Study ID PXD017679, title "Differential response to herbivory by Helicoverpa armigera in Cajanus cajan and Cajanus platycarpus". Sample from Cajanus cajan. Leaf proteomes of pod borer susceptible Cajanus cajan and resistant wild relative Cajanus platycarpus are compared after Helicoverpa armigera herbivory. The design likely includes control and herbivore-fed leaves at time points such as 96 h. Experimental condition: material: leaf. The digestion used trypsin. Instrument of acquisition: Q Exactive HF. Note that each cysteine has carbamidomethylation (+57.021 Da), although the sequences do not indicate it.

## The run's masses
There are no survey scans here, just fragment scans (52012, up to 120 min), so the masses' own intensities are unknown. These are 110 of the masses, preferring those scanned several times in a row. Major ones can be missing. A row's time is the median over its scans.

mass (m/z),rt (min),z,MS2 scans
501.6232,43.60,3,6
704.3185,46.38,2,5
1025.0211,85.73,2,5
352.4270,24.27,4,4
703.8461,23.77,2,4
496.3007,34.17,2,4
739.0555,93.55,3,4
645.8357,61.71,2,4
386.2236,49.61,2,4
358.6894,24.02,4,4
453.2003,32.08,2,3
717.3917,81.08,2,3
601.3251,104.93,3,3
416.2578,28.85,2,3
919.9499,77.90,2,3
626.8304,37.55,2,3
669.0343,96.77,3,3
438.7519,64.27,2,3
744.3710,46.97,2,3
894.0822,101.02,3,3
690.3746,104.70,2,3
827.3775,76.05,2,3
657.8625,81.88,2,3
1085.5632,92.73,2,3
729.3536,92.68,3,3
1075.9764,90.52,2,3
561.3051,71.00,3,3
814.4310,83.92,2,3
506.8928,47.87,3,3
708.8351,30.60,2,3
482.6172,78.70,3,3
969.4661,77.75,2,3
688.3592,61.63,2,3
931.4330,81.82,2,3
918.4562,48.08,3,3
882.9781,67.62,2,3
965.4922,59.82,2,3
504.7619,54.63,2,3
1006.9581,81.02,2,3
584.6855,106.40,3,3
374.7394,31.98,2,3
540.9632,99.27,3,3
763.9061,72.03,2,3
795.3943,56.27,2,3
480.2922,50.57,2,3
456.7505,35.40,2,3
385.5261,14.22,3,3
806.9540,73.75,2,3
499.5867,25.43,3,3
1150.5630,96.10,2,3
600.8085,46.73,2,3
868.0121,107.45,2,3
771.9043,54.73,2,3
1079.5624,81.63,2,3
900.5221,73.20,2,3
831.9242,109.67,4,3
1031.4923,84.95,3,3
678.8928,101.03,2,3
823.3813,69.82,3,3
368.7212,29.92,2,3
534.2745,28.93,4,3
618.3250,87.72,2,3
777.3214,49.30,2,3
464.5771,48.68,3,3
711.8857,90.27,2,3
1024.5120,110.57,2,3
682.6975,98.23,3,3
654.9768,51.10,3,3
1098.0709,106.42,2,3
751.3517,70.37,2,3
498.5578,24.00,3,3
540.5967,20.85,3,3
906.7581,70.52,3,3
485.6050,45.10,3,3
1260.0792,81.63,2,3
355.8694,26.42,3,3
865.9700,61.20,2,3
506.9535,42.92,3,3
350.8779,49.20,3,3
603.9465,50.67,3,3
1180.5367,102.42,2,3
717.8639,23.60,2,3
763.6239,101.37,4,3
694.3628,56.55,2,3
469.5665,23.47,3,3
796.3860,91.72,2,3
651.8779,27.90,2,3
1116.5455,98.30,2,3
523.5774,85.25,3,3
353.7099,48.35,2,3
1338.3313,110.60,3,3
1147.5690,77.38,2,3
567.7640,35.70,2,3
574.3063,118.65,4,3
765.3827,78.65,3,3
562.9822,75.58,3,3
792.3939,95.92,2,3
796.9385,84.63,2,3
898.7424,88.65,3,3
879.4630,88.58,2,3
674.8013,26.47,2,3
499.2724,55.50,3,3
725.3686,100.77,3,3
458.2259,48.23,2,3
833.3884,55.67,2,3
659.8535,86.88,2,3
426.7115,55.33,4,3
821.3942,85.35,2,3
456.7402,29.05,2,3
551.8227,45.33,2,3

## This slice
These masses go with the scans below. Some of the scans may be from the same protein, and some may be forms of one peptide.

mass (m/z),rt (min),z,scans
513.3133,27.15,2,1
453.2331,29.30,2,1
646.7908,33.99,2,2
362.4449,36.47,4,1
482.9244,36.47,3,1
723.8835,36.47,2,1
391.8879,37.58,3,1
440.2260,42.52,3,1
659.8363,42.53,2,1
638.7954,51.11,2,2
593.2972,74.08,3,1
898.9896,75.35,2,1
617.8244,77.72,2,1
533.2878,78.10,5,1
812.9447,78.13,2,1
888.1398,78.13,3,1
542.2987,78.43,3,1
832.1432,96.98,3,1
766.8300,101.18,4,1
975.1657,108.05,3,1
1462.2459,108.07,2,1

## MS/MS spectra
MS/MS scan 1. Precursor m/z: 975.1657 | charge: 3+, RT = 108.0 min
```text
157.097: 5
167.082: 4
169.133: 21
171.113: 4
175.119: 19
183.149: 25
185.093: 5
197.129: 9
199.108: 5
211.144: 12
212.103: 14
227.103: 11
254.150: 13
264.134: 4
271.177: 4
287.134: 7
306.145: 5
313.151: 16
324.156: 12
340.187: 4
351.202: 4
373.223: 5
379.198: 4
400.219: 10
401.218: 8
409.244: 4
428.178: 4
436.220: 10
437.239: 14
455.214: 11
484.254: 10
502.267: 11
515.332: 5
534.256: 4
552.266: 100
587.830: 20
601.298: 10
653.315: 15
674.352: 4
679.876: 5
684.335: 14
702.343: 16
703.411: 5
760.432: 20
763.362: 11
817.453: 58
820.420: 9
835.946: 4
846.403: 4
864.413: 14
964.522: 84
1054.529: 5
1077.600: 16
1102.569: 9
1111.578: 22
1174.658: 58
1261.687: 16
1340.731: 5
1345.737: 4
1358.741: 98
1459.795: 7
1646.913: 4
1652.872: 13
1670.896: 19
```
First choice: EAPVGFTPPELDPNTPSPIFGGSTGGLLR
Confidence: near certain
Interpreted peaks:
```text
157.097: 5 int(VG)
167.082: 4 int(PS-H2O)
169.133: 21 int(PV-CO)
171.113: 4 int(GL)
175.119: 19 y1
183.149: 25 int(PI-CO)
185.093: 5 int(PS)
197.129: 9 int(PV)
199.108: 5 int(TP)
211.144: 12 int(PI)
212.103: 14 int(PN)
227.103: 11 int(PE)
254.150: 13 int(PVG)
264.134: 4 unknown
271.177: 4 y2-NH3
287.134: 7 unknown
306.145: 5 int(GFT)
313.151: 16 int(PNT)
324.156: 12 int(PPE)
340.187: 4 int(PEL)
351.202: 4 unknown
373.223: 5 unknown
379.198: 4 b4-H2O
400.219: 10 unknown
401.218: 8 int(PVGF)
409.244: 4 unknown
428.178: 4 int(DPNT)
436.220: 10 b5-H2O
437.239: 14 int(PPEL)
455.214: 11 int(PELD)
484.254: 10 unknown
502.267: 11 int(PVGFT)
515.332: 5 y5
534.256: 4 unknown
552.266: 100 int(PPELD)
587.830: 20 y12 2+
601.298: 10 b6
653.315: 15 unknown
674.352: 4 a7
679.876: 5 y14 2+
684.335: 14 b7-H2O
702.343: 16 b7
703.411: 5 y7
760.432: 20 y8
763.362: 11 unknown
817.453: 58 y9
820.420: 9 unknown
835.946: 4 y17 2+
846.403: 4 unknown
864.413: 14 unknown
964.522: 84 y10
1054.529: 5 y21-NH3 2+
1077.600: 16 y11
1102.569: 9 y22-H2O 2+
1111.578: 22 y22 2+
1174.658: 58 y12
1261.687: 16 y13
1340.731: 5 y14-H2O
1345.737: 4 unknown
1358.741: 98 y14
1459.795: 7 y15
1646.913: 4 unknown
1652.872: 13 y17-H2O
1670.896: 19 y17
```

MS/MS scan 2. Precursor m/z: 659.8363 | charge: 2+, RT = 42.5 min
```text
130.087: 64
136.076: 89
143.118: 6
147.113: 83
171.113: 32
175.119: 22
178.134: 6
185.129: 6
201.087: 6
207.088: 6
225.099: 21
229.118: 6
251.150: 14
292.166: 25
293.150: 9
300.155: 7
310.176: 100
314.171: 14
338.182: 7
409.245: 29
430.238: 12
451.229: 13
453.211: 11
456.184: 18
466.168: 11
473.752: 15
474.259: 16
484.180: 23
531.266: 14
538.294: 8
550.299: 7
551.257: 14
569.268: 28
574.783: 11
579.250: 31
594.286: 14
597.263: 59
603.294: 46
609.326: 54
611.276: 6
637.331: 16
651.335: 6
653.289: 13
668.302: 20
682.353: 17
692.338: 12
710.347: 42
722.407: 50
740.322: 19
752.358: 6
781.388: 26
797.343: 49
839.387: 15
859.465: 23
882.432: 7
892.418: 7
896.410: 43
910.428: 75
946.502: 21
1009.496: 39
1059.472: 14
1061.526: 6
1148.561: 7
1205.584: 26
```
First choice: IGSDSHLAEVYK
Confidence: near certain
Interpreted peaks:
```text
130.087: 64 y1-NH3
136.076: 89 immonium Y
143.118: 6 a2
147.113: 83 y1
171.113: 32 b2
175.119: 22 unknown
178.134: 6 unknown
185.129: 6 int(LA)
201.087: 6 int(AE)
207.088: 6 int(SH-H2O)
225.099: 21 int(SH)
229.118: 6 int(EV)
251.150: 14 int(HL)
292.166: 25 y2-H2O
293.150: 9 y2-NH3
300.155: 7 int(AEV)
310.176: 100 y2
314.171: 14 int(LAE)
338.182: 7 int(SHL)
409.245: 29 y3
430.238: 12 y7 2+
451.229: 13 int(HLAE)
453.211: 11 int(DSHL)
456.184: 18 unknown
466.168: 11 unknown
473.752: 15 y8 2+
474.259: 16 unknown
484.180: 23 unknown
531.266: 14 y9 2+
538.294: 8 unknown
550.299: 7 unknown
551.257: 14 unknown
569.268: 28 a6
574.783: 11 y10 2+
579.250: 31 b6-H2O
594.286: 14 y11-H2O 2+
597.263: 59 b6
603.294: 46 y11 2+
609.326: 54 y5
611.276: 6 unknown
637.331: 16 unknown
651.335: 6 unknown
653.289: 13 unknown
668.302: 20 unknown
682.353: 17 a7
692.338: 12 b7-H2O
710.347: 42 b7
722.407: 50 y6
740.322: 19 unknown
752.358: 6 unknown
781.388: 26 b8
797.343: 49 unknown
839.387: 15 unknown
859.465: 23 y7
882.432: 7 a9
892.418: 7 b9-H2O
896.410: 43 unknown
910.428: 75 b9
946.502: 21 y8
1009.496: 39 b10
1059.472: 14 unknown
1061.526: 6 y9
1148.561: 7 y10
1205.584: 26 y11
```

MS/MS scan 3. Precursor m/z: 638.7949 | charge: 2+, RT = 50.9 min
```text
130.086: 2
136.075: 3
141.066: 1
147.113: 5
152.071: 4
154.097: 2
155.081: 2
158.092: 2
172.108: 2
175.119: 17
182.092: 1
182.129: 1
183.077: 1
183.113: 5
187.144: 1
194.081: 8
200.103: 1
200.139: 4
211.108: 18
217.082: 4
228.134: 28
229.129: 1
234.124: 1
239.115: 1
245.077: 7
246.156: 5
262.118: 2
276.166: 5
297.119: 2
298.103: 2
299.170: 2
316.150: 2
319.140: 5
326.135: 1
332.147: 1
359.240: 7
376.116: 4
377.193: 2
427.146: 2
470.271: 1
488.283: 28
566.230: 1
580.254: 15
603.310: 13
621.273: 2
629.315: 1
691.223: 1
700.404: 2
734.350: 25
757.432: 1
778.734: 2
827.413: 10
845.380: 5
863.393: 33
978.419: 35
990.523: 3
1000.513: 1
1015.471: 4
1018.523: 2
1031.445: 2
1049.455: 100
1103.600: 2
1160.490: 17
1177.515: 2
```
First choice: VQADEMDELAR
Confidence: near certain
Interpreted peaks:
```text
130.086: 2 unknown
136.075: 3 unknown
141.066: 1 unknown
147.113: 5 unknown
152.071: 4 unknown
154.097: 2 unknown
155.081: 2 unknown
158.092: 2 y1-NH3
172.108: 2 int(QA-CO)
175.119: 17 y1
182.092: 1 unknown
182.129: 1 unknown
183.077: 1 unknown
183.113: 5 unknown
187.144: 1 unknown
194.081: 8 unknown
200.103: 1 int(QA)
200.139: 4 a2
211.108: 18 b2-NH3
217.082: 4 int(DE-CO)
228.134: 28 b2
229.129: 1 y2-NH3
234.124: 1 unknown
239.115: 1 unknown
245.077: 7 int(DE)
246.156: 5 y2
262.118: 2 unknown
276.166: 5 unknown
297.119: 2 unknown
298.103: 2 unknown
299.170: 2 b3
316.150: 2 unknown
319.140: 5 unknown
326.135: 1 unknown
332.147: 1 unknown
359.240: 7 y3
376.116: 4 int(DEM)
377.193: 2 unknown
427.146: 2 unknown
470.271: 1 y4-H2O
488.283: 28 y4
566.230: 1 unknown
580.254: 15 y10-H2O 2+
603.310: 13 y5
621.273: 2 unknown
629.315: 1 unknown
691.223: 1 unknown
700.404: 2 unknown
734.350: 25 y6
757.432: 1 unknown
778.734: 2 unknown
827.413: 10 unknown
845.380: 5 y7-H2O
863.393: 33 y7
978.419: 35 y8
990.523: 3 unknown
1000.513: 1 unknown
1015.471: 4 unknown
1018.523: 2 unknown
1031.445: 2 unknown
1049.455: 100 y9
1103.600: 2 unknown
1160.490: 17 y10-NH3
1177.515: 2 y10
```

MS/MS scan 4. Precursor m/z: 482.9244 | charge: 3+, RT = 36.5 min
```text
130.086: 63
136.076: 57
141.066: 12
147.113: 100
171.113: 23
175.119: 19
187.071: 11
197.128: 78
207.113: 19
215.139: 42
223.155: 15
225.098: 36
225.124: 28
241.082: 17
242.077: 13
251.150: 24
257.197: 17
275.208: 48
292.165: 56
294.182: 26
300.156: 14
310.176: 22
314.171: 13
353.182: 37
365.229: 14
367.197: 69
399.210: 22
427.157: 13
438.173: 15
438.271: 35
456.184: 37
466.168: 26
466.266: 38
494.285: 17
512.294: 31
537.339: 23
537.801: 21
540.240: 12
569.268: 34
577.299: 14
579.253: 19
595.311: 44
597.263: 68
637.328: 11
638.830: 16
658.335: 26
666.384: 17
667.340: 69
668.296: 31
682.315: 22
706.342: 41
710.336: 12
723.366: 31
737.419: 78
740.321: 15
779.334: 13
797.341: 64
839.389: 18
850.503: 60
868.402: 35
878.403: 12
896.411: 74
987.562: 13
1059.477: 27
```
Compared with scan 2, this peptide measures about 128.09 Da heavier. The peaks in common include scan 2's b2, b6 and y1. Shifted by that mass: that scan's y2 to 438.271 (y3 here), y3 to 537.339 (y4 here), y5 to 737.419 (y6 here), y6 to 850.503 (y7 here), y7 to 987.562 (y8 here).
First choice: IGSDSHLAEVYKK
Confidence: near certain
Interpreted peaks:
```text
130.086: 63 y1-NH3
136.076: 57 immonium Y
141.066: 12 unknown
147.113: 100 y1
171.113: 23 b2
175.119: 19 unknown
187.071: 11 unknown
197.128: 78 unknown
207.113: 19 unknown
215.139: 42 unknown
223.155: 15 unknown
225.098: 36 unknown
225.124: 28 unknown
241.082: 17 unknown
242.077: 13 unknown
251.150: 24 unknown
257.197: 17 y2-H2O
275.208: 48 y2
292.165: 56 unknown
294.182: 26 unknown
300.156: 14 int(AEV)
310.176: 22 unknown
314.171: 13 int(LAE)
353.182: 37 unknown
365.229: 14 unknown
367.197: 69 unknown
399.210: 22 unknown
427.157: 13 int(SDSH)
438.173: 15 unknown
438.271: 35 y3
456.184: 37 unknown
466.168: 26 unknown
466.266: 38 unknown
494.285: 17 y8 2+
512.294: 31 unknown
537.339: 23 y4
537.801: 21 y9 2+
540.240: 12 unknown
569.268: 34 a6
577.299: 14 unknown
579.253: 19 b6-H2O
595.311: 44 y10 2+
597.263: 68 b6
637.328: 11 unknown
638.830: 16 y11 2+
658.335: 26 y12-H2O 2+
666.384: 17 y5
667.340: 69 y12 2+
668.296: 31 unknown
682.315: 22 unknown
706.342: 41 unknown
710.336: 12 unknown
723.366: 31 unknown
737.419: 78 y6
740.321: 15 unknown
779.334: 13 unknown
797.341: 64 unknown
839.389: 18 unknown
850.503: 60 y7
868.402: 35 unknown
878.403: 12 unknown
896.411: 74 unknown
987.562: 13 y8
1059.477: 27 unknown
```

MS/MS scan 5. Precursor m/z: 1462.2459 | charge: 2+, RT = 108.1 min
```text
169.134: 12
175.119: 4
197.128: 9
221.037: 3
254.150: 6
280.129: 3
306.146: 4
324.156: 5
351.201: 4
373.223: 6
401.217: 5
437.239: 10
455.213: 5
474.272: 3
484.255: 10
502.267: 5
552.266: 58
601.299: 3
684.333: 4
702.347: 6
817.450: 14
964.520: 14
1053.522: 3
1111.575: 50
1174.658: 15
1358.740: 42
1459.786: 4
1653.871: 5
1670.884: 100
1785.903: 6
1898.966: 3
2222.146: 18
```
The same neutral mass as scan 1, in a different charge state and at about the same time. Shared peaks include that scan's y1, y9, y10, y12, y14, y15, y17 and y22 2+.
First choice: EAPVGFTPPELDPNTPSPIFGGSTGGLLR
Confidence: very likely
Interpreted peaks:
```text
169.134: 12 int(PV-CO)
175.119: 4 y1
197.128: 9 int(PV)
221.037: 3 unknown
254.150: 6 int(PVG)
280.129: 3 b3-H2O
306.146: 4 int(GFT)
324.156: 5 int(PPE)
351.201: 4 unknown
373.223: 6 unknown
401.217: 5 int(PVGF)
437.239: 10 int(PPEL)
455.213: 5 int(PELD)
474.272: 3 unknown
484.255: 10 unknown
502.267: 5 int(PVGFT)
552.266: 58 int(PPELD)
601.299: 3 b6
684.333: 4 b7-H2O
702.347: 6 b7
817.450: 14 y9
964.520: 14 y10
1053.522: 3 unknown
1111.575: 50 y22 2+
1174.658: 15 y12
1358.740: 42 y14
1459.786: 4 y15
1653.871: 5 y17-NH3
1670.884: 100 y17
1785.903: 6 y18
1898.966: 3 unknown
2222.146: 18 y22
```

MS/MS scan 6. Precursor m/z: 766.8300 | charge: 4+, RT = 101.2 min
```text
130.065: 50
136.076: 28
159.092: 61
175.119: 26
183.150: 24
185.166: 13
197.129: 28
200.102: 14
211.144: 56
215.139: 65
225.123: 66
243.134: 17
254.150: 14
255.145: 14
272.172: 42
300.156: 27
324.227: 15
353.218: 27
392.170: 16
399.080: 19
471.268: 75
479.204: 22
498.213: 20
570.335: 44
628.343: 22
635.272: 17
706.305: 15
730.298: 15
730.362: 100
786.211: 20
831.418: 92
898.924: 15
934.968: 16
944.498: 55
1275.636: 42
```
First choice: unassigned

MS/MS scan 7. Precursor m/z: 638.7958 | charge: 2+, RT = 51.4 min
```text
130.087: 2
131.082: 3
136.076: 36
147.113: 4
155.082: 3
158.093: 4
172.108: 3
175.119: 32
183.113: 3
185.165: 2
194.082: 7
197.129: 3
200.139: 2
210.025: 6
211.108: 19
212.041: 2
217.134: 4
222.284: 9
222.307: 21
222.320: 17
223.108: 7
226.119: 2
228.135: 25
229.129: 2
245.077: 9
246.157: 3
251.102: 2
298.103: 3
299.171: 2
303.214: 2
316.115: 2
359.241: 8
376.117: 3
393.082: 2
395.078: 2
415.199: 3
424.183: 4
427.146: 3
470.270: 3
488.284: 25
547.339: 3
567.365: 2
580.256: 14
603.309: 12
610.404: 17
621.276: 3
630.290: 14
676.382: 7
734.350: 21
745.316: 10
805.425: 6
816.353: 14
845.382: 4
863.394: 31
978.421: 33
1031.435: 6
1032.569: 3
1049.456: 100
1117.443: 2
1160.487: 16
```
Same precursor as scan 3. Recurring here: scan 3's y2, y3, y4, y5, y6, y7, y8 and y9.
First choice: VQADEMDELAR
Confidence: near certain
Interpreted peaks:
```text
130.087: 2 unknown
131.082: 3 unknown
136.076: 36 unknown
147.113: 4 unknown
155.082: 3 unknown
158.093: 4 y1-NH3
172.108: 3 unknown
175.119: 32 y1
183.113: 3 unknown
185.165: 2 unknown
194.082: 7 unknown
197.129: 3 unknown
200.139: 2 a2
210.025: 6 unknown
211.108: 19 b2-NH3
212.041: 2 unknown
217.134: 4 unknown
222.284: 9 unknown
222.307: 21 unknown
222.320: 17 unknown
223.108: 7 unknown
226.119: 2 unknown
228.135: 25 b2
229.129: 2 y2-NH3
245.077: 9 int(DE)
246.157: 3 y2
251.102: 2 unknown
298.103: 3 int(ADE-H2O)
299.171: 2 b3
303.214: 2 unknown
316.115: 2 int(ADE)
359.241: 8 y3
376.117: 3 int(DEM)
393.082: 2 unknown
395.078: 2 unknown
415.199: 3 unknown
424.183: 4 unknown
427.146: 3 unknown
470.270: 3 y4-H2O
488.284: 25 y4
547.339: 3 unknown
567.365: 2 unknown
580.256: 14 y10-H2O 2+
603.309: 12 y5
610.404: 17 unknown
621.276: 3 unknown
630.290: 14 unknown
676.382: 7 unknown
734.350: 21 y6
745.316: 10 unknown
805.425: 6 unknown
816.353: 14 unknown
845.382: 4 y7-H2O
863.394: 31 y7
978.421: 33 y8
1031.435: 6 b9
1032.569: 3 unknown
1049.456: 100 y9
1117.443: 2 unknown
1160.487: 16 y10-NH3
```

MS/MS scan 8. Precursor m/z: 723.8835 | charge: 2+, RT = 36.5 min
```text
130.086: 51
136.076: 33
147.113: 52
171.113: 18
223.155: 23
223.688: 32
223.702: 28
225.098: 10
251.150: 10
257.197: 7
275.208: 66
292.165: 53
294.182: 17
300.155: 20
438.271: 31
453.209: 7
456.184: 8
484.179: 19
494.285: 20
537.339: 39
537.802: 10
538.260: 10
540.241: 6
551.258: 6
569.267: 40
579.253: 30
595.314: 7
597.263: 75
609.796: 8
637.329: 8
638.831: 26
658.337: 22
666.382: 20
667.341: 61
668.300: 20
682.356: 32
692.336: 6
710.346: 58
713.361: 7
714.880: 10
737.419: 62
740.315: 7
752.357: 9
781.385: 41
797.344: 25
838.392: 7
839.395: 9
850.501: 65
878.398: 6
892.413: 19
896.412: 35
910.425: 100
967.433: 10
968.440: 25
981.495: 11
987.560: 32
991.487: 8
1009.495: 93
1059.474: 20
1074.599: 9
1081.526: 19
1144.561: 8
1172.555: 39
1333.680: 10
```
Same neutral mass as scan 4, in a different charge state and at about the same time. Recurring here: scan 4's y6, y7, y8, y8 2+, y9 2+, y10 2+, y11 2+ and y12 2+.
First choice: IGSDSHLAEVYKK
Confidence: near certain
Interpreted peaks:
```text
130.086: 51 y1-NH3
136.076: 33 immonium Y
147.113: 52 y1
171.113: 18 b2
223.155: 23 int(HL-CO)
223.688: 32 unknown
223.702: 28 unknown
225.098: 10 int(SH)
251.150: 10 int(HL)
257.197: 7 y2-H2O
275.208: 66 y2
292.165: 53 int(YK)
294.182: 17 unknown
300.155: 20 int(AEV)
438.271: 31 y3
453.209: 7 int(DSHL)
456.184: 8 unknown
484.179: 19 unknown
494.285: 20 y8 2+
537.339: 39 y4
537.802: 10 y9 2+
538.260: 10 unknown
540.241: 6 unknown
551.258: 6 unknown
569.267: 40 a6
579.253: 30 b6-H2O
595.314: 7 y10 2+
597.263: 75 b6
609.796: 8 unknown
637.329: 8 unknown
638.831: 26 y11 2+
658.337: 22 y12-H2O 2+
666.382: 20 y5
667.341: 61 y12 2+
668.300: 20 unknown
682.356: 32 a7
692.336: 6 b7-H2O
710.346: 58 b7
713.361: 7 unknown
714.880: 10 precursor-H2O 2+
737.419: 62 y6
740.315: 7 unknown
752.357: 9 unknown
781.385: 41 b8
797.344: 25 unknown
838.392: 7 unknown
839.395: 9 unknown
850.501: 65 y7
878.398: 6 unknown
892.413: 19 b9-H2O
896.412: 35 unknown
910.425: 100 b9
967.433: 10 unknown
968.440: 25 unknown
981.495: 11 a10
987.560: 32 y8
991.487: 8 b10-H2O
1009.495: 93 b10
1059.474: 20 unknown
1074.599: 9 y9
1081.526: 19 unknown
1144.561: 8 a11
1172.555: 39 b11
1333.680: 10 y12
```

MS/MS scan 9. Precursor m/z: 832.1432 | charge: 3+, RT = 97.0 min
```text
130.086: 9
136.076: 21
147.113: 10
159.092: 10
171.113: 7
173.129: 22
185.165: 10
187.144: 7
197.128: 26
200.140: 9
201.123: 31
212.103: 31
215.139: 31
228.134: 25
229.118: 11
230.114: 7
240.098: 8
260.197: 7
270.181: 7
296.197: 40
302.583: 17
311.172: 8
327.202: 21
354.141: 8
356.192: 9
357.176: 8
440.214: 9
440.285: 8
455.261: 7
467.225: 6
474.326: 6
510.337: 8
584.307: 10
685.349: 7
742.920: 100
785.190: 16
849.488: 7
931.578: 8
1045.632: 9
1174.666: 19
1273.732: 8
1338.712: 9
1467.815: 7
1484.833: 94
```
First choice: LTVEQNIVIPNVENSKLETLLK
Confidence: near certain
Interpreted peaks:
```text
130.086: 9 y1-NH3
136.076: 21 unknown
147.113: 10 y1
159.092: 10 unknown
171.113: 7 unknown
173.129: 22 int(TV-CO)
185.165: 10 unknown
187.144: 7 y3 2+
197.128: 26 b2-H2O
200.140: 9 int(NI-CO)
201.123: 31 int(TV)
212.103: 31 int(PN)
215.139: 31 b2
228.134: 25 int(NI)
229.118: 11 int(VE)
230.114: 7 unknown
240.098: 8 unknown
260.197: 7 y2
270.181: 7 unknown
296.197: 40 b3-H2O
302.583: 17 unknown
311.172: 8 int(PNV)
327.202: 21 int(NIV)
354.141: 8 unknown
356.192: 9 int(QNI)
357.176: 8 int(VEQ)
440.214: 9 int(PNVE)
440.285: 8 int(NIVI)
455.261: 7 int(QNIV)
467.225: 6 unknown
474.326: 6 y4
510.337: 8 unknown
584.307: 10 unknown
685.349: 7 b6
742.920: 100 y13 2+
785.190: 16 unknown
849.488: 7 unknown
931.578: 8 y8
1045.632: 9 y9
1174.666: 19 y10
1273.732: 8 y11
1338.712: 9 unknown
1467.815: 7 y13-NH3
1484.833: 94 y13
```

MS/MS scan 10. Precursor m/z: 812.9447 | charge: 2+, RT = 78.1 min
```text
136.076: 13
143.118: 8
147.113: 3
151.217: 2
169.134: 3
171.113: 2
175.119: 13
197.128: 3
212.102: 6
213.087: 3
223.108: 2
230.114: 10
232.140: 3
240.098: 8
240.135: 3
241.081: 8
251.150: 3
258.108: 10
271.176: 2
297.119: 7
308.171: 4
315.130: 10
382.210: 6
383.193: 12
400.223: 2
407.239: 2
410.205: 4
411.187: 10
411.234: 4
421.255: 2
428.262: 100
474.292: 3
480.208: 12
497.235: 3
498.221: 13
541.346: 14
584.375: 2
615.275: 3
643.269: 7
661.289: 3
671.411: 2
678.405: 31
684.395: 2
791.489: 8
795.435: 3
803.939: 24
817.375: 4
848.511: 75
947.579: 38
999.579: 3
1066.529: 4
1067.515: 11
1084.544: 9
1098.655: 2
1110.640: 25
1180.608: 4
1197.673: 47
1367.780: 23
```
First choice: QEGLSYVGIHIPVGR
Confidence: near certain
Interpreted peaks:
```text
136.076: 13 immonium Y
143.118: 8 int(GL-CO)
147.113: 3 unknown
151.217: 2 unknown
169.134: 3 int(PV-CO)
171.113: 2 int(GL)
175.119: 13 y1
197.128: 3 int(PV)
212.102: 6 unknown
213.087: 3 unknown
223.108: 2 unknown
230.114: 10 a2
232.140: 3 y2
240.098: 8 b2-H2O
240.135: 3 unknown
241.081: 8 b2-NH3
251.150: 3 int(IH)
258.108: 10 b2
271.176: 2 unknown
297.119: 7 b3-H2O
308.171: 4 int(GIH)
315.130: 10 b3
382.210: 6 unknown
383.193: 12 unknown
400.223: 2 unknown
407.239: 2 int(VGIH)
410.205: 4 b4-H2O
411.187: 10 b4-NH3
411.234: 4 y4-NH3
421.255: 2 int(GIHI)
428.262: 100 y4
474.292: 3 y9 2+
480.208: 12 unknown
497.235: 3 b5-H2O
498.221: 13 b5-NH3
541.346: 14 y5
584.375: 2 unknown
615.275: 3 unknown
643.269: 7 unknown
661.289: 3 b6-NH3
671.411: 2 unknown
678.405: 31 y6
684.395: 2 y13 2+
791.489: 8 y7
795.435: 3 unknown
803.939: 24 precursor-H2O 2+
817.375: 4 b8-NH3
848.511: 75 y8
947.579: 38 y9
999.579: 3 unknown
1066.529: 4 b10-H2O
1067.515: 11 b10-NH3
1084.544: 9 b10
1098.655: 2 unknown
1110.640: 25 y10
1180.608: 4 b11-NH3
1197.673: 47 y11
1367.780: 23 y13
```

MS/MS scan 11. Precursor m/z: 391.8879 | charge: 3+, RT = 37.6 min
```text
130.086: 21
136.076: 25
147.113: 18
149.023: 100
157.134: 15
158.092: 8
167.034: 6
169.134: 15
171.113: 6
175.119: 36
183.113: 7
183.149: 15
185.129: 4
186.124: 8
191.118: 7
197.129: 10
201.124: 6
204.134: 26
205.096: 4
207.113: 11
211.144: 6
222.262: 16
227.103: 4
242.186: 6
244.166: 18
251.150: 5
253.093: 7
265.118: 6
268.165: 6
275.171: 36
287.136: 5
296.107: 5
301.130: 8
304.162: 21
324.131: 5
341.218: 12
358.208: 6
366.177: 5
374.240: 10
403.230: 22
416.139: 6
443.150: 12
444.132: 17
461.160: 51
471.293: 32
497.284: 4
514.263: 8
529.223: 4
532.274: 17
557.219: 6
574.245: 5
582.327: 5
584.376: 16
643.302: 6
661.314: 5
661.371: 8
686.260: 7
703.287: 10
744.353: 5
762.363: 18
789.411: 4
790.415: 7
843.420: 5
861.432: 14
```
First choice: ALKVTEEVER
Confidence: near certain
Interpreted peaks:
```text
130.086: 21 unknown
136.076: 25 unknown
147.113: 18 unknown
149.023: 100 unknown
157.134: 15 a2
158.092: 8 y1-NH3
167.034: 6 unknown
169.134: 15 unknown
171.113: 6 unknown
175.119: 36 y1
183.113: 7 unknown
183.149: 15 unknown
185.129: 4 b2
186.124: 8 unknown
191.118: 7 unknown
197.129: 10 unknown
201.124: 6 unknown
204.134: 26 unknown
205.096: 4 unknown
207.113: 11 unknown
211.144: 6 unknown
222.262: 16 unknown
227.103: 4 unknown
242.186: 6 unknown
244.166: 18 unknown
251.150: 5 unknown
253.093: 7 unknown
265.118: 6 unknown
268.165: 6 unknown
275.171: 36 unknown
287.136: 5 y2-NH3
296.107: 5 unknown
301.130: 8 unknown
304.162: 21 y2
324.131: 5 unknown
341.218: 12 unknown
358.208: 6 unknown
366.177: 5 unknown
374.240: 10 unknown
403.230: 22 y3
416.139: 6 unknown
443.150: 12 unknown
444.132: 17 unknown
461.160: 51 unknown
471.293: 32 unknown
497.284: 4 unknown
514.263: 8 y4-H2O
529.223: 4 unknown
532.274: 17 y4
557.219: 6 unknown
574.245: 5 unknown
582.327: 5 unknown
584.376: 16 unknown
643.302: 6 y5-H2O
661.314: 5 y5
661.371: 8 unknown
686.260: 7 unknown
703.287: 10 unknown
744.353: 5 y6-H2O
762.363: 18 y6
789.411: 4 unknown
790.415: 7 unknown
843.420: 5 y7-H2O
861.432: 14 y7
```

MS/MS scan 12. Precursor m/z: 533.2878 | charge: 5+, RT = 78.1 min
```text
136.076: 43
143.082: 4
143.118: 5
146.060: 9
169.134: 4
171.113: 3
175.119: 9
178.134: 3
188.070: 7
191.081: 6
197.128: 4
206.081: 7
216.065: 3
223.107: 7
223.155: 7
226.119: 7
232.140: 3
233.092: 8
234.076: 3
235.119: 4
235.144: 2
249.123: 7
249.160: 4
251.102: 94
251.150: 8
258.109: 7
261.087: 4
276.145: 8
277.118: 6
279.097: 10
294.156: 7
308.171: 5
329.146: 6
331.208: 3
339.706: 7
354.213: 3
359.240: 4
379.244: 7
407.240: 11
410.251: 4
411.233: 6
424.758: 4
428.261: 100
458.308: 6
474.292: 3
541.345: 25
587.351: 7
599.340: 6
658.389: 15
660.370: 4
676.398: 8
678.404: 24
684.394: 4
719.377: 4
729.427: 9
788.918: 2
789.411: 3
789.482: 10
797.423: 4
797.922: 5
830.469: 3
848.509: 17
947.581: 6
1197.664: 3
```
Against scan 10, this peptide measures about 1037.53 Da heavier. Shared peaks include that scan's y4, y5, y6, y8, y9, y9 2+, y11 and y13 2+.
First choice: DYLGVHPQKQEGLSYVGIHIPVGR
Confidence: very likely
Interpreted peaks:
```text
136.076: 43 immonium Y
143.082: 4 unknown
143.118: 5 int(LG-CO)
146.060: 9 unknown
169.134: 4 int(PV-CO)
171.113: 3 int(LG)
175.119: 9 y1
178.134: 3 unknown
188.070: 7 unknown
191.081: 6 unknown
197.128: 4 int(PV)
206.081: 7 unknown
216.065: 3 unknown
223.107: 7 unknown
223.155: 7 int(IH-CO)
226.119: 7 int(PQ)
232.140: 3 y2
233.092: 8 unknown
234.076: 3 unknown
235.119: 4 int(HP)
235.144: 2 unknown
249.123: 7 unknown
249.160: 4 unknown
251.102: 94 a2
251.150: 8 int(IH)
258.109: 7 int(QE)
261.087: 4 b2-H2O
276.145: 8 unknown
277.118: 6 unknown
279.097: 10 b2
294.156: 7 int(GVH)
308.171: 5 int(GIH)
329.146: 6 unknown
331.208: 3 y3
339.706: 7 y6 2+
354.213: 3 int(PQK)
359.240: 4 unknown
379.244: 7 unknown
407.240: 11 int(LGVH)
410.251: 4 y4-H2O
411.233: 6 y4-NH3
424.758: 4 y8 2+
428.261: 100 y4
458.308: 6 unknown
474.292: 3 y9 2+
541.345: 25 y5
587.351: 7 unknown
599.340: 6 y11 2+
658.389: 15 unknown
660.370: 4 unknown
676.398: 8 unknown
678.404: 24 y6
684.394: 4 y13 2+
719.377: 4 unknown
729.427: 9 unknown
788.918: 2 unknown
789.411: 3 unknown
789.482: 10 unknown
797.423: 4 unknown
797.922: 5 unknown
830.469: 3 unknown
848.509: 17 y8
947.581: 6 y9
1197.664: 3 y11
```

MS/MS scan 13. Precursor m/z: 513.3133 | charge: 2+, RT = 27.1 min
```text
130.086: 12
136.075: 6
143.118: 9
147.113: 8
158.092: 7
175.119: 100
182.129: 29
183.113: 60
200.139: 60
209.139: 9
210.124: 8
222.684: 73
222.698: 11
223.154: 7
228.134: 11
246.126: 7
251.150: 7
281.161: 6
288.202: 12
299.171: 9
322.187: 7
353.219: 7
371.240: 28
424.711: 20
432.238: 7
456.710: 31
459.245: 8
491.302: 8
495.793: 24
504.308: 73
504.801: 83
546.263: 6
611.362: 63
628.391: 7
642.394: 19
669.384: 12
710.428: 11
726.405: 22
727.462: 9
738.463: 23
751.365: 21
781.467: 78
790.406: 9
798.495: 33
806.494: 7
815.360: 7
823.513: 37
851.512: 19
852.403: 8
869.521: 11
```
First choice: QVAVTRPVR
Confidence: likely
Interpreted peaks:
```text
130.086: 12 unknown
136.075: 6 unknown
143.118: 9 unknown
147.113: 8 unknown
158.092: 7 y1-NH3
175.119: 100 y1
182.129: 29 unknown
183.113: 60 unknown
200.139: 60 a2
209.139: 9 unknown
210.124: 8 b2-H2O
222.684: 73 unknown
222.698: 11 unknown
223.154: 7 unknown
228.134: 11 b2
246.126: 7 unknown
251.150: 7 unknown
281.161: 6 b3-H2O
288.202: 12 unknown
299.171: 9 b3
322.187: 7 unknown
353.219: 7 unknown
371.240: 28 y3
424.711: 20 unknown
432.238: 7 unknown
456.710: 31 unknown
459.245: 8 unknown
491.302: 8 unknown
495.793: 24 unknown
504.308: 73 precursor-H2O 2+
504.801: 83 precursor-NH3 2+
546.263: 6 unknown
611.362: 63 y5-NH3
628.391: 7 y5
642.394: 19 unknown
669.384: 12 unknown
710.428: 11 y6-NH3
726.405: 22 unknown
727.462: 9 y6
738.463: 23 unknown
751.365: 21 unknown
781.467: 78 y7-NH3
790.406: 9 unknown
798.495: 33 y7
806.494: 7 unknown
815.360: 7 unknown
823.513: 37 a8
851.512: 19 b8
852.403: 8 unknown
869.521: 11 unknown
```

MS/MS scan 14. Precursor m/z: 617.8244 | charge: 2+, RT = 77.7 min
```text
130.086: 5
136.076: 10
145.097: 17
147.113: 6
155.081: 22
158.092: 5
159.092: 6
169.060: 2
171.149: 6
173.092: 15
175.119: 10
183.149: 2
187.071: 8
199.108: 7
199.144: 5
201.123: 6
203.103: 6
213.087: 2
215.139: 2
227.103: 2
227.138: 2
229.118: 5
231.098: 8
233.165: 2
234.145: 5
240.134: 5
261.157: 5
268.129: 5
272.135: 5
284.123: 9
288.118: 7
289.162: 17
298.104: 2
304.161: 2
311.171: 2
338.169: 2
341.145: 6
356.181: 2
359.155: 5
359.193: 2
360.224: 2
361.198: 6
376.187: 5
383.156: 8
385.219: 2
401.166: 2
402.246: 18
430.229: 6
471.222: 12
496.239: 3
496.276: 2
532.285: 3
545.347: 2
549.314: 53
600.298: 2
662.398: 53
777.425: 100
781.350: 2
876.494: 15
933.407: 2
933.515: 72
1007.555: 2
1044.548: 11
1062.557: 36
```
First choice: ATEGVDIFLGGR
Confidence: near certain
Interpreted peaks:
```text
130.086: 5 unknown
136.076: 10 unknown
145.097: 17 a2
147.113: 6 unknown
155.081: 22 b2-H2O
158.092: 5 y1-NH3
159.092: 6 unknown
169.060: 2 int(EG-H2O)
171.149: 6 unknown
173.092: 15 b2
175.119: 10 y1
183.149: 2 unknown
187.071: 8 int(EG)
199.108: 7 unknown
199.144: 5 unknown
201.123: 6 int(DI-CO)
203.103: 6 int(TE-CO)
213.087: 2 int(TE-H2O)
215.139: 2 unknown
227.103: 2 unknown
227.138: 2 unknown
229.118: 5 int(DI)
231.098: 8 int(TE)
233.165: 2 int(IF-CO)
234.145: 5 unknown
240.134: 5 unknown
261.157: 5 int(IF)
268.129: 5 unknown
272.135: 5 y3-NH3
284.123: 9 b3-H2O
288.118: 7 int(TEG)
289.162: 17 y3
298.104: 2 unknown
304.161: 2 unknown
311.171: 2 unknown
338.169: 2 unknown
341.145: 6 b4-H2O
356.181: 2 unknown
359.155: 5 b4
359.193: 2 unknown
360.224: 2 unknown
361.198: 6 unknown
376.187: 5 int(DIF)
383.156: 8 unknown
385.219: 2 y4-NH3
401.166: 2 int(EGVD)
402.246: 18 y4
430.229: 6 unknown
471.222: 12 unknown
496.239: 3 unknown
496.276: 2 unknown
532.285: 3 y5-NH3
545.347: 2 unknown
549.314: 53 y5
600.298: 2 unknown
662.398: 53 y6
777.425: 100 y7
781.350: 2 unknown
876.494: 15 y8
933.407: 2 unknown
933.515: 72 y9
1007.555: 2 unknown
1044.548: 11 y10-H2O
1062.557: 36 y10
```

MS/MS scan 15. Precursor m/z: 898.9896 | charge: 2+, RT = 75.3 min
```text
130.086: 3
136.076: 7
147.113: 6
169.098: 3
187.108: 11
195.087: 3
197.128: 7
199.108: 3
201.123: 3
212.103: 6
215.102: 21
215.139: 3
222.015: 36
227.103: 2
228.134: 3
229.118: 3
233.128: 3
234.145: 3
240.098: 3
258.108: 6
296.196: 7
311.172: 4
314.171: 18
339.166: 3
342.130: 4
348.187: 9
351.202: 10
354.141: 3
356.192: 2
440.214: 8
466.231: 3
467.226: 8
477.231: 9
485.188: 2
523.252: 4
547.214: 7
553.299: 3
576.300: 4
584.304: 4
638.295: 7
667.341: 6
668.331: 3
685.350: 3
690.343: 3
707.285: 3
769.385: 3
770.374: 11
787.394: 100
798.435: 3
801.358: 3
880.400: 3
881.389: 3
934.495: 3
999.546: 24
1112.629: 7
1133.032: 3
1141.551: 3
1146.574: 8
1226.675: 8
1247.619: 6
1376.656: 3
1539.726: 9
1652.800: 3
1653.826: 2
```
Compared with scan 9, the neutral mass is about 697.44 Da lighter. The peaks in common include scan 9's b2, b6 and y1. Moved by the same mass: that scan's y9 to 348.187 (y3 here), y10 to 477.231 (y4 here), y11 to 576.300 (y5 here), y13 to 787.394 (y7 here).
First choice: LTVEQNIVIPNVENSK
Confidence: near certain
Interpreted peaks:
```text
130.086: 3 y1-NH3
136.076: 7 unknown
147.113: 6 y1
169.098: 3 unknown
187.108: 11 unknown
195.087: 3 unknown
197.128: 7 b2-H2O
199.108: 3 unknown
201.123: 3 int(TV)
212.103: 6 int(PN)
215.102: 21 unknown
215.139: 3 b2
222.015: 36 unknown
227.103: 2 unknown
228.134: 3 int(NI)
229.118: 3 int(VE)
233.128: 3 unknown
234.145: 3 y2
240.098: 3 int(EQ-H2O)
258.108: 6 int(EQ)
296.196: 7 b3-H2O
311.172: 4 int(PNV)
314.171: 18 unknown
339.166: 3 unknown
342.130: 4 unknown
348.187: 9 y3
351.202: 10 unknown
354.141: 3 unknown
356.192: 2 int(QNI)
440.214: 8 int(PNVE)
466.231: 3 unknown
467.226: 8 unknown
477.231: 9 y4
485.188: 2 unknown
523.252: 4 unknown
547.214: 7 unknown
553.299: 3 b5-H2O
576.300: 4 y5
584.304: 4 unknown
638.295: 7 unknown
667.341: 6 b6-H2O
668.331: 3 b6-NH3
685.350: 3 b6
690.343: 3 y6
707.285: 3 unknown
769.385: 3 y7-H2O
770.374: 11 y7-NH3
787.394: 100 y7
798.435: 3 b7
801.358: 3 unknown
880.400: 3 unknown
881.389: 3 unknown
934.495: 3 unknown
999.546: 24 y9
1112.629: 7 y10
1133.032: 3 unknown
1141.551: 3 unknown
1146.574: 8 unknown
1226.675: 8 y11
1247.619: 6 unknown
1376.656: 3 unknown
1539.726: 9 unknown
1652.800: 3 unknown
1653.826: 2 unknown
```

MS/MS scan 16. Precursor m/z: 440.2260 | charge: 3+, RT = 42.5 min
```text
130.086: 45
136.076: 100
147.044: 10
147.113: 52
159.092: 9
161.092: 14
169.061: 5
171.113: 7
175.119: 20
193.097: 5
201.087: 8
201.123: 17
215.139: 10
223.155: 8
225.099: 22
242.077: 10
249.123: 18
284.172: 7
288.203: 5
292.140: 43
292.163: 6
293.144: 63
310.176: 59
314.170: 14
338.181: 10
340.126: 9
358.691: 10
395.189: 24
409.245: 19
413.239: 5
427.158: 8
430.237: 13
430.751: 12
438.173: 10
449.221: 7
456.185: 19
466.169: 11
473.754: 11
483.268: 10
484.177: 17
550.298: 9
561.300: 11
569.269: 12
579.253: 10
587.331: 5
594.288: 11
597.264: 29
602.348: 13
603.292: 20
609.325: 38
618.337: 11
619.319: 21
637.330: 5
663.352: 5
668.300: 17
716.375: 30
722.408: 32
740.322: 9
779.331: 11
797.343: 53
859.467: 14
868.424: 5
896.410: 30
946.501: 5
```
Same neutral mass as scan 2, in a different charge state and at about the same time. Recurring here: that scan's y3, y5, y6, y7, y7 2+, y8, y8 2+ and y11 2+.
First choice: IGSDSHLAEVYK
Confidence: near certain
Interpreted peaks:
```text
130.086: 45 y1-NH3
136.076: 100 immonium Y
147.044: 10 unknown
147.113: 52 y1
159.092: 9 unknown
161.092: 14 unknown
169.061: 5 unknown
171.113: 7 b2
175.119: 20 unknown
193.097: 5 unknown
201.087: 8 int(AE)
201.123: 17 unknown
215.139: 10 unknown
223.155: 8 unknown
225.099: 22 int(SH)
242.077: 10 unknown
249.123: 18 unknown
284.172: 7 unknown
288.203: 5 unknown
292.140: 43 unknown
292.163: 6 y2-H2O
293.144: 63 unknown
310.176: 59 y2
314.170: 14 int(LAE)
338.181: 10 int(SHL)
340.126: 9 int(DSH)
358.691: 10 unknown
395.189: 24 unknown
409.245: 19 y3
413.239: 5 int(LAEV)
427.158: 8 int(SDSH)
430.237: 13 y7 2+
430.751: 12 unknown
438.173: 10 unknown
449.221: 7 unknown
456.185: 19 unknown
466.169: 11 unknown
473.754: 11 y8 2+
483.268: 10 unknown
484.177: 17 unknown
550.298: 9 unknown
561.300: 11 unknown
569.269: 12 a6
579.253: 10 b6-H2O
587.331: 5 unknown
594.288: 11 y11-H2O 2+
597.264: 29 b6
602.348: 13 unknown
603.292: 20 y11 2+
609.325: 38 y5
618.337: 11 unknown
619.319: 21 unknown
637.330: 5 unknown
663.352: 5 unknown
668.300: 17 unknown
716.375: 30 unknown
722.408: 32 y6
740.322: 9 unknown
779.331: 11 unknown
797.343: 53 unknown
859.467: 14 y7
868.424: 5 unknown
896.410: 30 unknown
946.501: 5 y8
```

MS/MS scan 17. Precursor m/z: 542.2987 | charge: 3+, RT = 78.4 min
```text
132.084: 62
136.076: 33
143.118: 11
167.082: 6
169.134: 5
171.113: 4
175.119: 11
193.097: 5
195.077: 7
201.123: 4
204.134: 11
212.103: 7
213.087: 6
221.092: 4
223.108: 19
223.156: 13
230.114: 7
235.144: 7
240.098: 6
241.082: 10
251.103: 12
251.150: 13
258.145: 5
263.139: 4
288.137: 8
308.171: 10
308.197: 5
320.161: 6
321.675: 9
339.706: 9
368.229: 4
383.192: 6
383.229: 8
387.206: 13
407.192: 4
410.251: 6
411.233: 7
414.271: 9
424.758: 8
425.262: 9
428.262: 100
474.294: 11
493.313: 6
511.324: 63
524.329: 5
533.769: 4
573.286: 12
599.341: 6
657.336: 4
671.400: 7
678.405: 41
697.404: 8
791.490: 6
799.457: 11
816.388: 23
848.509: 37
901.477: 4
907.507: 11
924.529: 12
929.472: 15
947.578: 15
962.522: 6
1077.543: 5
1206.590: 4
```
Same neutral mass as scan 10, at another charge and at about the same time. The peaks in common include that scan's y1, y4, y6, y7, y8, y9 and y9 2+.
First choice: QEGLSYVGIHIPVGR
Confidence: near certain
Interpreted peaks:
```text
132.084: 62 unknown
136.076: 33 immonium Y
143.118: 11 int(GL-CO)
167.082: 6 unknown
169.134: 5 unknown
171.113: 4 int(GL)
175.119: 11 y1
193.097: 5 unknown
195.077: 7 unknown
201.123: 4 int(LS)
204.134: 11 unknown
212.103: 7 unknown
213.087: 6 unknown
221.092: 4 unknown
223.108: 19 int(SY-CO)
223.156: 13 int(IH-CO)
230.114: 7 a2
235.144: 7 int(YV-CO)
240.098: 6 b2-H2O
241.082: 10 b2-NH3
251.103: 12 int(SY)
251.150: 13 int(IH)
258.145: 5 int(GLS)
263.139: 4 int(YV)
288.137: 8 unknown
308.171: 10 int(GIH)
308.197: 5 unknown
320.161: 6 int(YVG)
321.675: 9 unknown
339.706: 9 y6 2+
368.229: 4 unknown
383.192: 6 unknown
383.229: 8 unknown
387.206: 13 unknown
407.192: 4 int(SYVG)
410.251: 6 y4-H2O
411.233: 7 y4-NH3
414.271: 9 unknown
424.758: 8 y8 2+
425.262: 9 y8 2+ iso1
428.262: 100 y4
474.294: 11 y9 2+
493.313: 6 unknown
511.324: 63 unknown
524.329: 5 unknown
533.769: 4 b10-H2O 2+
573.286: 12 unknown
599.341: 6 y11 2+
657.336: 4 unknown
671.400: 7 unknown
678.405: 41 y6
697.404: 8 unknown
791.490: 6 y7
799.457: 11 unknown
816.388: 23 b8-H2O
848.509: 37 y8
901.477: 4 unknown
907.507: 11 unknown
924.529: 12 unknown
929.472: 15 b9-H2O
947.578: 15 y9
962.522: 6 unknown
1077.543: 5 unknown
1206.590: 4 unknown
```

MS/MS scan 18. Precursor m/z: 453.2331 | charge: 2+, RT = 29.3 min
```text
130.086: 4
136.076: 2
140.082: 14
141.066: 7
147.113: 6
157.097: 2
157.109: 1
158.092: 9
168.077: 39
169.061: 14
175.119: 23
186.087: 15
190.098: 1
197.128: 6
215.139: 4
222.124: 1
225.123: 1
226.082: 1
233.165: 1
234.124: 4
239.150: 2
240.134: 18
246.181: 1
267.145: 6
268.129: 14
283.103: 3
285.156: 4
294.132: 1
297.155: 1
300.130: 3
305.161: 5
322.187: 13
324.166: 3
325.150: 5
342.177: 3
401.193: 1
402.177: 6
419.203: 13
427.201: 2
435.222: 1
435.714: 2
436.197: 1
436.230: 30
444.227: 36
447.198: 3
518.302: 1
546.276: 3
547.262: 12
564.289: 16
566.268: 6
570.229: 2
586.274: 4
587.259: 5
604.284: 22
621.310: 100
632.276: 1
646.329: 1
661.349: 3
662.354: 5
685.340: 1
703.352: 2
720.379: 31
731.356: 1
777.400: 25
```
First choice: QGVGQNFR
Confidence: near certain
Interpreted peaks:
```text
130.086: 4 unknown
136.076: 2 unknown
140.082: 14 unknown
141.066: 7 unknown
147.113: 6 unknown
157.097: 2 int(GV)
157.109: 1 y1-H2O
158.092: 9 a2
168.077: 39 b2-H2O
169.061: 14 b2-NH3
175.119: 23 y1
186.087: 15 b2
190.098: 1 unknown
197.128: 6 unknown
215.139: 4 unknown
222.124: 1 unknown
225.123: 1 unknown
226.082: 1 unknown
233.165: 1 unknown
234.124: 4 unknown
239.150: 2 unknown
240.134: 18 unknown
246.181: 1 unknown
267.145: 6 b3-H2O
268.129: 14 b3-NH3
283.103: 3 unknown
285.156: 4 b3
294.132: 1 unknown
297.155: 1 unknown
300.130: 3 int(GQN)
305.161: 5 y2-NH3
322.187: 13 y2
324.166: 3 b4-H2O
325.150: 5 b4-NH3
342.177: 3 b4
401.193: 1 unknown
402.177: 6 unknown
419.203: 13 y3-NH3
427.201: 2 unknown
435.222: 1 unknown
435.714: 2 unknown
436.197: 1 unknown
436.230: 30 y3
444.227: 36 precursor-H2O 2+
447.198: 3 int(GQNF)
518.302: 1 unknown
546.276: 3 y4-H2O
547.262: 12 y4-NH3
564.289: 16 y4
566.268: 6 b6-H2O
570.229: 2 unknown
586.274: 4 unknown
587.259: 5 unknown
604.284: 22 y5-NH3
621.310: 100 y5
632.276: 1 unknown
646.329: 1 unknown
661.349: 3 unknown
662.354: 5 unknown
685.340: 1 unknown
703.352: 2 y6-NH3
720.379: 31 y6
731.356: 1 unknown
777.400: 25 y7
```

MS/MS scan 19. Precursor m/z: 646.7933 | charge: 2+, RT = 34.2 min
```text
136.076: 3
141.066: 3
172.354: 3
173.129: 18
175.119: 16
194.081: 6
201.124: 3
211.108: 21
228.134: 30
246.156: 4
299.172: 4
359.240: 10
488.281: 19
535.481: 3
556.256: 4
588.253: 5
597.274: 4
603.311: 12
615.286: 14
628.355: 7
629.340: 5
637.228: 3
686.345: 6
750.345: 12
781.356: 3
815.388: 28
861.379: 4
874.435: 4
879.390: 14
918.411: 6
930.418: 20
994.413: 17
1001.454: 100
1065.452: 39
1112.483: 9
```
Compared with scan 7, this peptide measures about 16.00 Da heavier. The peaks in common include that scan's b2, b3, y1, y2, y3, y4 and y5. Shifted by that mass: scan 7's y6 to 750.345, y7 to 879.390, y8 to 994.413, y9 to 1065.452.
First choice: VQADEM(+15.99)DELAR
Confidence: near certain
Interpreted peaks:
```text
136.076: 3 unknown
141.066: 3 unknown
172.354: 3 unknown
173.129: 18 unknown
175.119: 16 y1
194.081: 6 unknown
201.124: 3 unknown
211.108: 21 b2-NH3
228.134: 30 b2
246.156: 4 y2
299.172: 4 b3
359.240: 10 y3
488.281: 19 y4
535.481: 3 unknown
556.256: 4 unknown
588.253: 5 y10-H2O 2+
597.274: 4 unknown
603.311: 12 y5
615.286: 14 unknown
628.355: 7 unknown
629.340: 5 unknown
637.228: 3 unknown
686.345: 6 y6-CH4SO
750.345: 12 y6
781.356: 3 unknown
815.388: 28 y7-CH4SO
861.379: 4 y7-H2O
874.435: 4 unknown
879.390: 14 y7
918.411: 6 unknown
930.418: 20 y8-CH4SO
994.413: 17 y8
1001.454: 100 y9-CH4SO
1065.452: 39 y9
1112.483: 9 unknown
```

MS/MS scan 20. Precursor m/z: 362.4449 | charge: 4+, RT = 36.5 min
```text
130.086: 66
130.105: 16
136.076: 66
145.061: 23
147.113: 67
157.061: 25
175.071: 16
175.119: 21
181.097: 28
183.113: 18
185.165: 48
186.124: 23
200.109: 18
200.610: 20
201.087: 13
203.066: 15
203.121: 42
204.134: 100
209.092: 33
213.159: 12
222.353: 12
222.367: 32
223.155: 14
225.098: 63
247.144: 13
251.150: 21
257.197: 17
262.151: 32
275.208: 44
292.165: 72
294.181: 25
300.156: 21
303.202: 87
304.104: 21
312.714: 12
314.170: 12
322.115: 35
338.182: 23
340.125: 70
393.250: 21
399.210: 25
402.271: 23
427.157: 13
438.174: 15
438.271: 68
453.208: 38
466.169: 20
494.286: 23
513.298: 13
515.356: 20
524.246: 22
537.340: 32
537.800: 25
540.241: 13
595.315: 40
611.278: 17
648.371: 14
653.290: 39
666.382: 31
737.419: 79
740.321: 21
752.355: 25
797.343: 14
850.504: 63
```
Same neutral mass as scan 4, at another charge and at about the same time. Shared peaks include scan 4's y3, y4, y5, y6, y7, y8 2+, y9 2+ and y10 2+.
First choice: IGSDSHLAEVYKK
Confidence: near certain
Interpreted peaks:
```text
130.086: 66 y1-NH3
130.105: 16 unknown
136.076: 66 immonium Y
145.061: 23 unknown
147.113: 67 y1
157.061: 25 unknown
175.071: 16 unknown
175.119: 21 unknown
181.097: 28 unknown
183.113: 18 unknown
185.165: 48 unknown
186.124: 23 unknown
200.109: 18 unknown
200.610: 20 unknown
201.087: 13 unknown
203.066: 15 unknown
203.121: 42 unknown
204.134: 100 unknown
209.092: 33 unknown
213.159: 12 unknown
222.353: 12 unknown
222.367: 32 unknown
223.155: 14 unknown
225.098: 63 unknown
247.144: 13 unknown
251.150: 21 unknown
257.197: 17 y2-H2O
262.151: 32 unknown
275.208: 44 y2
292.165: 72 unknown
294.181: 25 unknown
300.156: 21 int(AEV)
303.202: 87 unknown
304.104: 21 unknown
312.714: 12 unknown
314.170: 12 int(LAE)
322.115: 35 int(DSH-H2O)
338.182: 23 int(SHL)
340.125: 70 int(DSH)
393.250: 21 unknown
399.210: 25 unknown
402.271: 23 unknown
427.157: 13 int(SDSH)
438.174: 15 unknown
438.271: 68 y3
453.208: 38 int(DSHL)
466.169: 20 unknown
494.286: 23 y8 2+
513.298: 13 unknown
515.356: 20 unknown
524.246: 22 unknown
537.340: 32 y4
537.800: 25 y9 2+
540.241: 13 unknown
595.315: 40 y10 2+
611.278: 17 unknown
648.371: 14 y5-H2O
653.290: 39 unknown
666.382: 31 y5
737.419: 79 y6
740.321: 21 unknown
752.355: 25 unknown
797.343: 14 unknown
850.504: 63 y7
```

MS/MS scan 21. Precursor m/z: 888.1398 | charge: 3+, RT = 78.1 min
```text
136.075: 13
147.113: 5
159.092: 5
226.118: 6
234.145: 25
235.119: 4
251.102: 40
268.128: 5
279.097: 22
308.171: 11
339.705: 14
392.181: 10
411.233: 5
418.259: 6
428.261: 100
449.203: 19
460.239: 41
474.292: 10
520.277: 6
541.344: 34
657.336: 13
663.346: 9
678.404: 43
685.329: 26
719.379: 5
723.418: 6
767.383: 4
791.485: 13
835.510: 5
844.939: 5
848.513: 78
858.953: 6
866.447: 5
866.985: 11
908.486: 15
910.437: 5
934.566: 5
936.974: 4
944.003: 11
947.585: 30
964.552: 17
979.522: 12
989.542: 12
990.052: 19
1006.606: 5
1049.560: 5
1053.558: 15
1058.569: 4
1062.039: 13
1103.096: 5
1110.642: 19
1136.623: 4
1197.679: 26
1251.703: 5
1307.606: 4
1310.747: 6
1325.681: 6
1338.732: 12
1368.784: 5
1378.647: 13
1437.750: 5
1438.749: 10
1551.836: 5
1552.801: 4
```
Same neutral mass as scan 12, at another charge and at about the same time. Shared peaks include scan 12's y4, y5, y6, y6 2+, y8, y9, y9 2+ and y11.
First choice: DYLGVHPQKQEGLSYVGIHIPVGR
Confidence: near certain
Interpreted peaks:
```text
136.075: 13 immonium Y
147.113: 5 unknown
159.092: 5 unknown
226.118: 6 int(PQ)
234.145: 25 unknown
235.119: 4 int(HP)
251.102: 40 a2
268.128: 5 unknown
279.097: 22 b2
308.171: 11 int(GIH)
339.705: 14 y6 2+
392.181: 10 b3
411.233: 5 y4-NH3
418.259: 6 unknown
428.261: 100 y4
449.203: 19 b4
460.239: 41 unknown
474.292: 10 y9 2+
520.277: 6 unknown
541.344: 34 y5
657.336: 13 a6
663.346: 9 unknown
678.404: 43 y6
685.329: 26 b6
719.379: 5 unknown
723.418: 6 unknown
767.383: 4 unknown
791.485: 13 y7
835.510: 5 unknown
844.939: 5 unknown
848.513: 78 y8
858.953: 6 unknown
866.447: 5 unknown
866.985: 11 unknown
908.486: 15 unknown
910.437: 5 b8
934.566: 5 unknown
936.974: 4 unknown
944.003: 11 unknown
947.585: 30 y9
964.552: 17 unknown
979.522: 12 unknown
989.542: 12 y18 2+
990.052: 19 y18 2+ iso1
1006.606: 5 unknown
1049.560: 5 y19-NH3 2+
1053.558: 15 unknown
1058.569: 4 unknown
1062.039: 13 unknown
1103.096: 5 unknown
1110.642: 19 y10
1136.623: 4 unknown
1197.679: 26 y11
1251.703: 5 unknown
1307.606: 4 unknown
1310.747: 6 y12
1325.681: 6 unknown
1338.732: 12 unknown
1368.784: 5 unknown
1378.647: 13 unknown
1437.750: 5 unknown
1438.749: 10 unknown
1551.836: 5 unknown
1552.801: 4 unknown
```

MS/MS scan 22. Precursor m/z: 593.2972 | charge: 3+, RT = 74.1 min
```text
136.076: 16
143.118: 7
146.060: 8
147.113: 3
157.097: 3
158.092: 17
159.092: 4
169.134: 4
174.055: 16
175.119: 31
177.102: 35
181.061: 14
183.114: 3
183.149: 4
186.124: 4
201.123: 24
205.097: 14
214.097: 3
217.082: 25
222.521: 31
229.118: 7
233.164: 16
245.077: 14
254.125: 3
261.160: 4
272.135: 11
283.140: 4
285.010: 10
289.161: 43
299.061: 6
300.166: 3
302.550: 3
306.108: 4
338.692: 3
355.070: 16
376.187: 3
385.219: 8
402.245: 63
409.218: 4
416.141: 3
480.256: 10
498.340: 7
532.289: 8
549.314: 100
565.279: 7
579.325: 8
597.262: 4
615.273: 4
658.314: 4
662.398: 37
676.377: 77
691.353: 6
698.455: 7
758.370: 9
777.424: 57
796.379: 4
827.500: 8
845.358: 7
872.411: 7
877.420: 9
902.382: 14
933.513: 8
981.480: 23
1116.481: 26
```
Compared with scan 14, this peptide measures about 543.24 Da heavier. The peaks in common include scan 14's y1, y3, y4, y5, y6, y7 and y9. Moved by the same mass: scan 14's b4 to 902.382 (b9 here).
First choice: DENGKATEGVDIFLGGR
Confidence: near certain
Interpreted peaks:
```text
136.076: 16 unknown
143.118: 7 unknown
146.060: 8 unknown
147.113: 3 unknown
157.097: 3 int(GV)
158.092: 17 y1-NH3
159.092: 4 unknown
169.134: 4 unknown
174.055: 16 unknown
175.119: 31 y1
177.102: 35 unknown
181.061: 14 unknown
183.114: 3 unknown
183.149: 4 unknown
186.124: 4 int(GK)
201.123: 24 int(DI-CO)
205.097: 14 unknown
214.097: 3 unknown
217.082: 25 a2
222.521: 31 unknown
229.118: 7 int(DI)
233.164: 16 int(IF-CO)
245.077: 14 b2
254.125: 3 unknown
261.160: 4 int(IF)
272.135: 11 y3-NH3
283.140: 4 unknown
285.010: 10 unknown
289.161: 43 y3
299.061: 6 unknown
300.166: 3 int(NGK)
302.550: 3 unknown
306.108: 4 unknown
338.692: 3 unknown
355.070: 16 unknown
376.187: 3 int(DIF)
385.219: 8 y4-NH3
402.245: 63 y4
409.218: 4 unknown
416.141: 3 b4
480.256: 10 unknown
498.340: 7 unknown
532.289: 8 y5-NH3
549.314: 100 y5
565.279: 7 unknown
579.325: 8 unknown
597.262: 4 b6-H2O
615.273: 4 b6
658.314: 4 unknown
662.398: 37 y6
676.377: 77 unknown
691.353: 6 unknown
698.455: 7 unknown
758.370: 9 unknown
777.424: 57 y7
796.379: 4 unknown
827.500: 8 unknown
845.358: 7 b8
872.411: 7 unknown
877.420: 9 unknown
902.382: 14 b9
933.513: 8 y9
981.480: 23 unknown
1116.481: 26 b11
```

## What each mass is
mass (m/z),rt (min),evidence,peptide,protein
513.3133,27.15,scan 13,QVAVTRPVR (uncertain),"Ferredoxin--nitrite reductase, chloroplastic (A0A151UD23), if the peptide is right"
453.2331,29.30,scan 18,QGVGQNFR,"Photosystem I reaction center subunit II, chloroplastic (A0A151U6Z0)"
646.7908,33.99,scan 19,VQADEM(+15.99)DELAR,"Ferredoxin--nitrite reductase, chloroplastic (A0A151UD23)"
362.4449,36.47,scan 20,IGSDSHLAEVYKK,"Ferredoxin--nitrite reductase, chloroplastic (A0A151UD23)"
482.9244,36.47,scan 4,IGSDSHLAEVYKK,"Ferredoxin--nitrite reductase, chloroplastic (A0A151UD23)"
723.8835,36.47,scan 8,IGSDSHLAEVYKK,"Ferredoxin--nitrite reductase, chloroplastic (A0A151UD23)"
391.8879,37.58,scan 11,ALKVTEEVER,"Ferredoxin--nitrite reductase, chloroplastic (A0A151UD23)"
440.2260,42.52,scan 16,IGSDSHLAEVYK,"Ferredoxin--nitrite reductase, chloroplastic (A0A151UD23)"
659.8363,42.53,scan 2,IGSDSHLAEVYK,"Ferredoxin--nitrite reductase, chloroplastic (A0A151UD23)"
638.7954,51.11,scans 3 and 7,VQADEMDELAR,"Ferredoxin--nitrite reductase, chloroplastic (A0A151UD23)"
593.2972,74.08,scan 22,DENGKATEGVDIFLGGR,"Ferredoxin--nitrite reductase, chloroplastic (A0A151UD23)"
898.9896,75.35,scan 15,LTVEQNIVIPNVENSK,"Ferredoxin--nitrite reductase, chloroplastic (A0A151UD23)"
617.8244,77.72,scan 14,ATEGVDIFLGGR,"Ferredoxin--nitrite reductase, chloroplastic (A0A151UD23)"
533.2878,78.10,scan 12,DYLGVHPQKQEGLSYVGIHIPVGR,"Ferredoxin--nitrite reductase, chloroplastic (A0A151UD23)"
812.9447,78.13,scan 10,QEGLSYVGIHIPVGR,"Ferredoxin--nitrite reductase, chloroplastic (A0A151UD23)"
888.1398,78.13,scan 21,DYLGVHPQKQEGLSYVGIHIPVGR,"Ferredoxin--nitrite reductase, chloroplastic (A0A151UD23)"
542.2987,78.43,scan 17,QEGLSYVGIHIPVGR,"Ferredoxin--nitrite reductase, chloroplastic (A0A151UD23)"
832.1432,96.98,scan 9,LTVEQNIVIPNVENSKLETLLK,"Ferredoxin--nitrite reductase, chloroplastic (A0A151UD23)"
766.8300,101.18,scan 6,unlabelled,-
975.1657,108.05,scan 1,EAPVGFTPPELDPNTPSPIFGGSTGGLLR,"Photosystem I reaction center subunit II, chloroplastic (A0A151U6Z0)"
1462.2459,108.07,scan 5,EAPVGFTPPELDPNTPSPIFGGSTGGLLR,"Photosystem I reaction center subunit II, chloroplastic (A0A151U6Z0)"

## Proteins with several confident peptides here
- Scans 1, 5 and 18: 2 peptides of Photosystem I reaction center subunit II, chloroplastic (KK1_007735, A0A151U6Z0). These scans cover residues 59-87 and 177-184 of its 205 residues.
- Scans 2, 3, 4, 7, 8, 9, 10, 11, 12, 14, 15, 16, 17, 19, 20, 21 and 22: 10 peptides of Ferredoxin--nitrite reductase, chloroplastic (KK1_046628, A0A151UD23). These scans cover residues 370-404, 416-437, 475-484 and 520-549 of its 580 residues. Scan 13 may belong here too.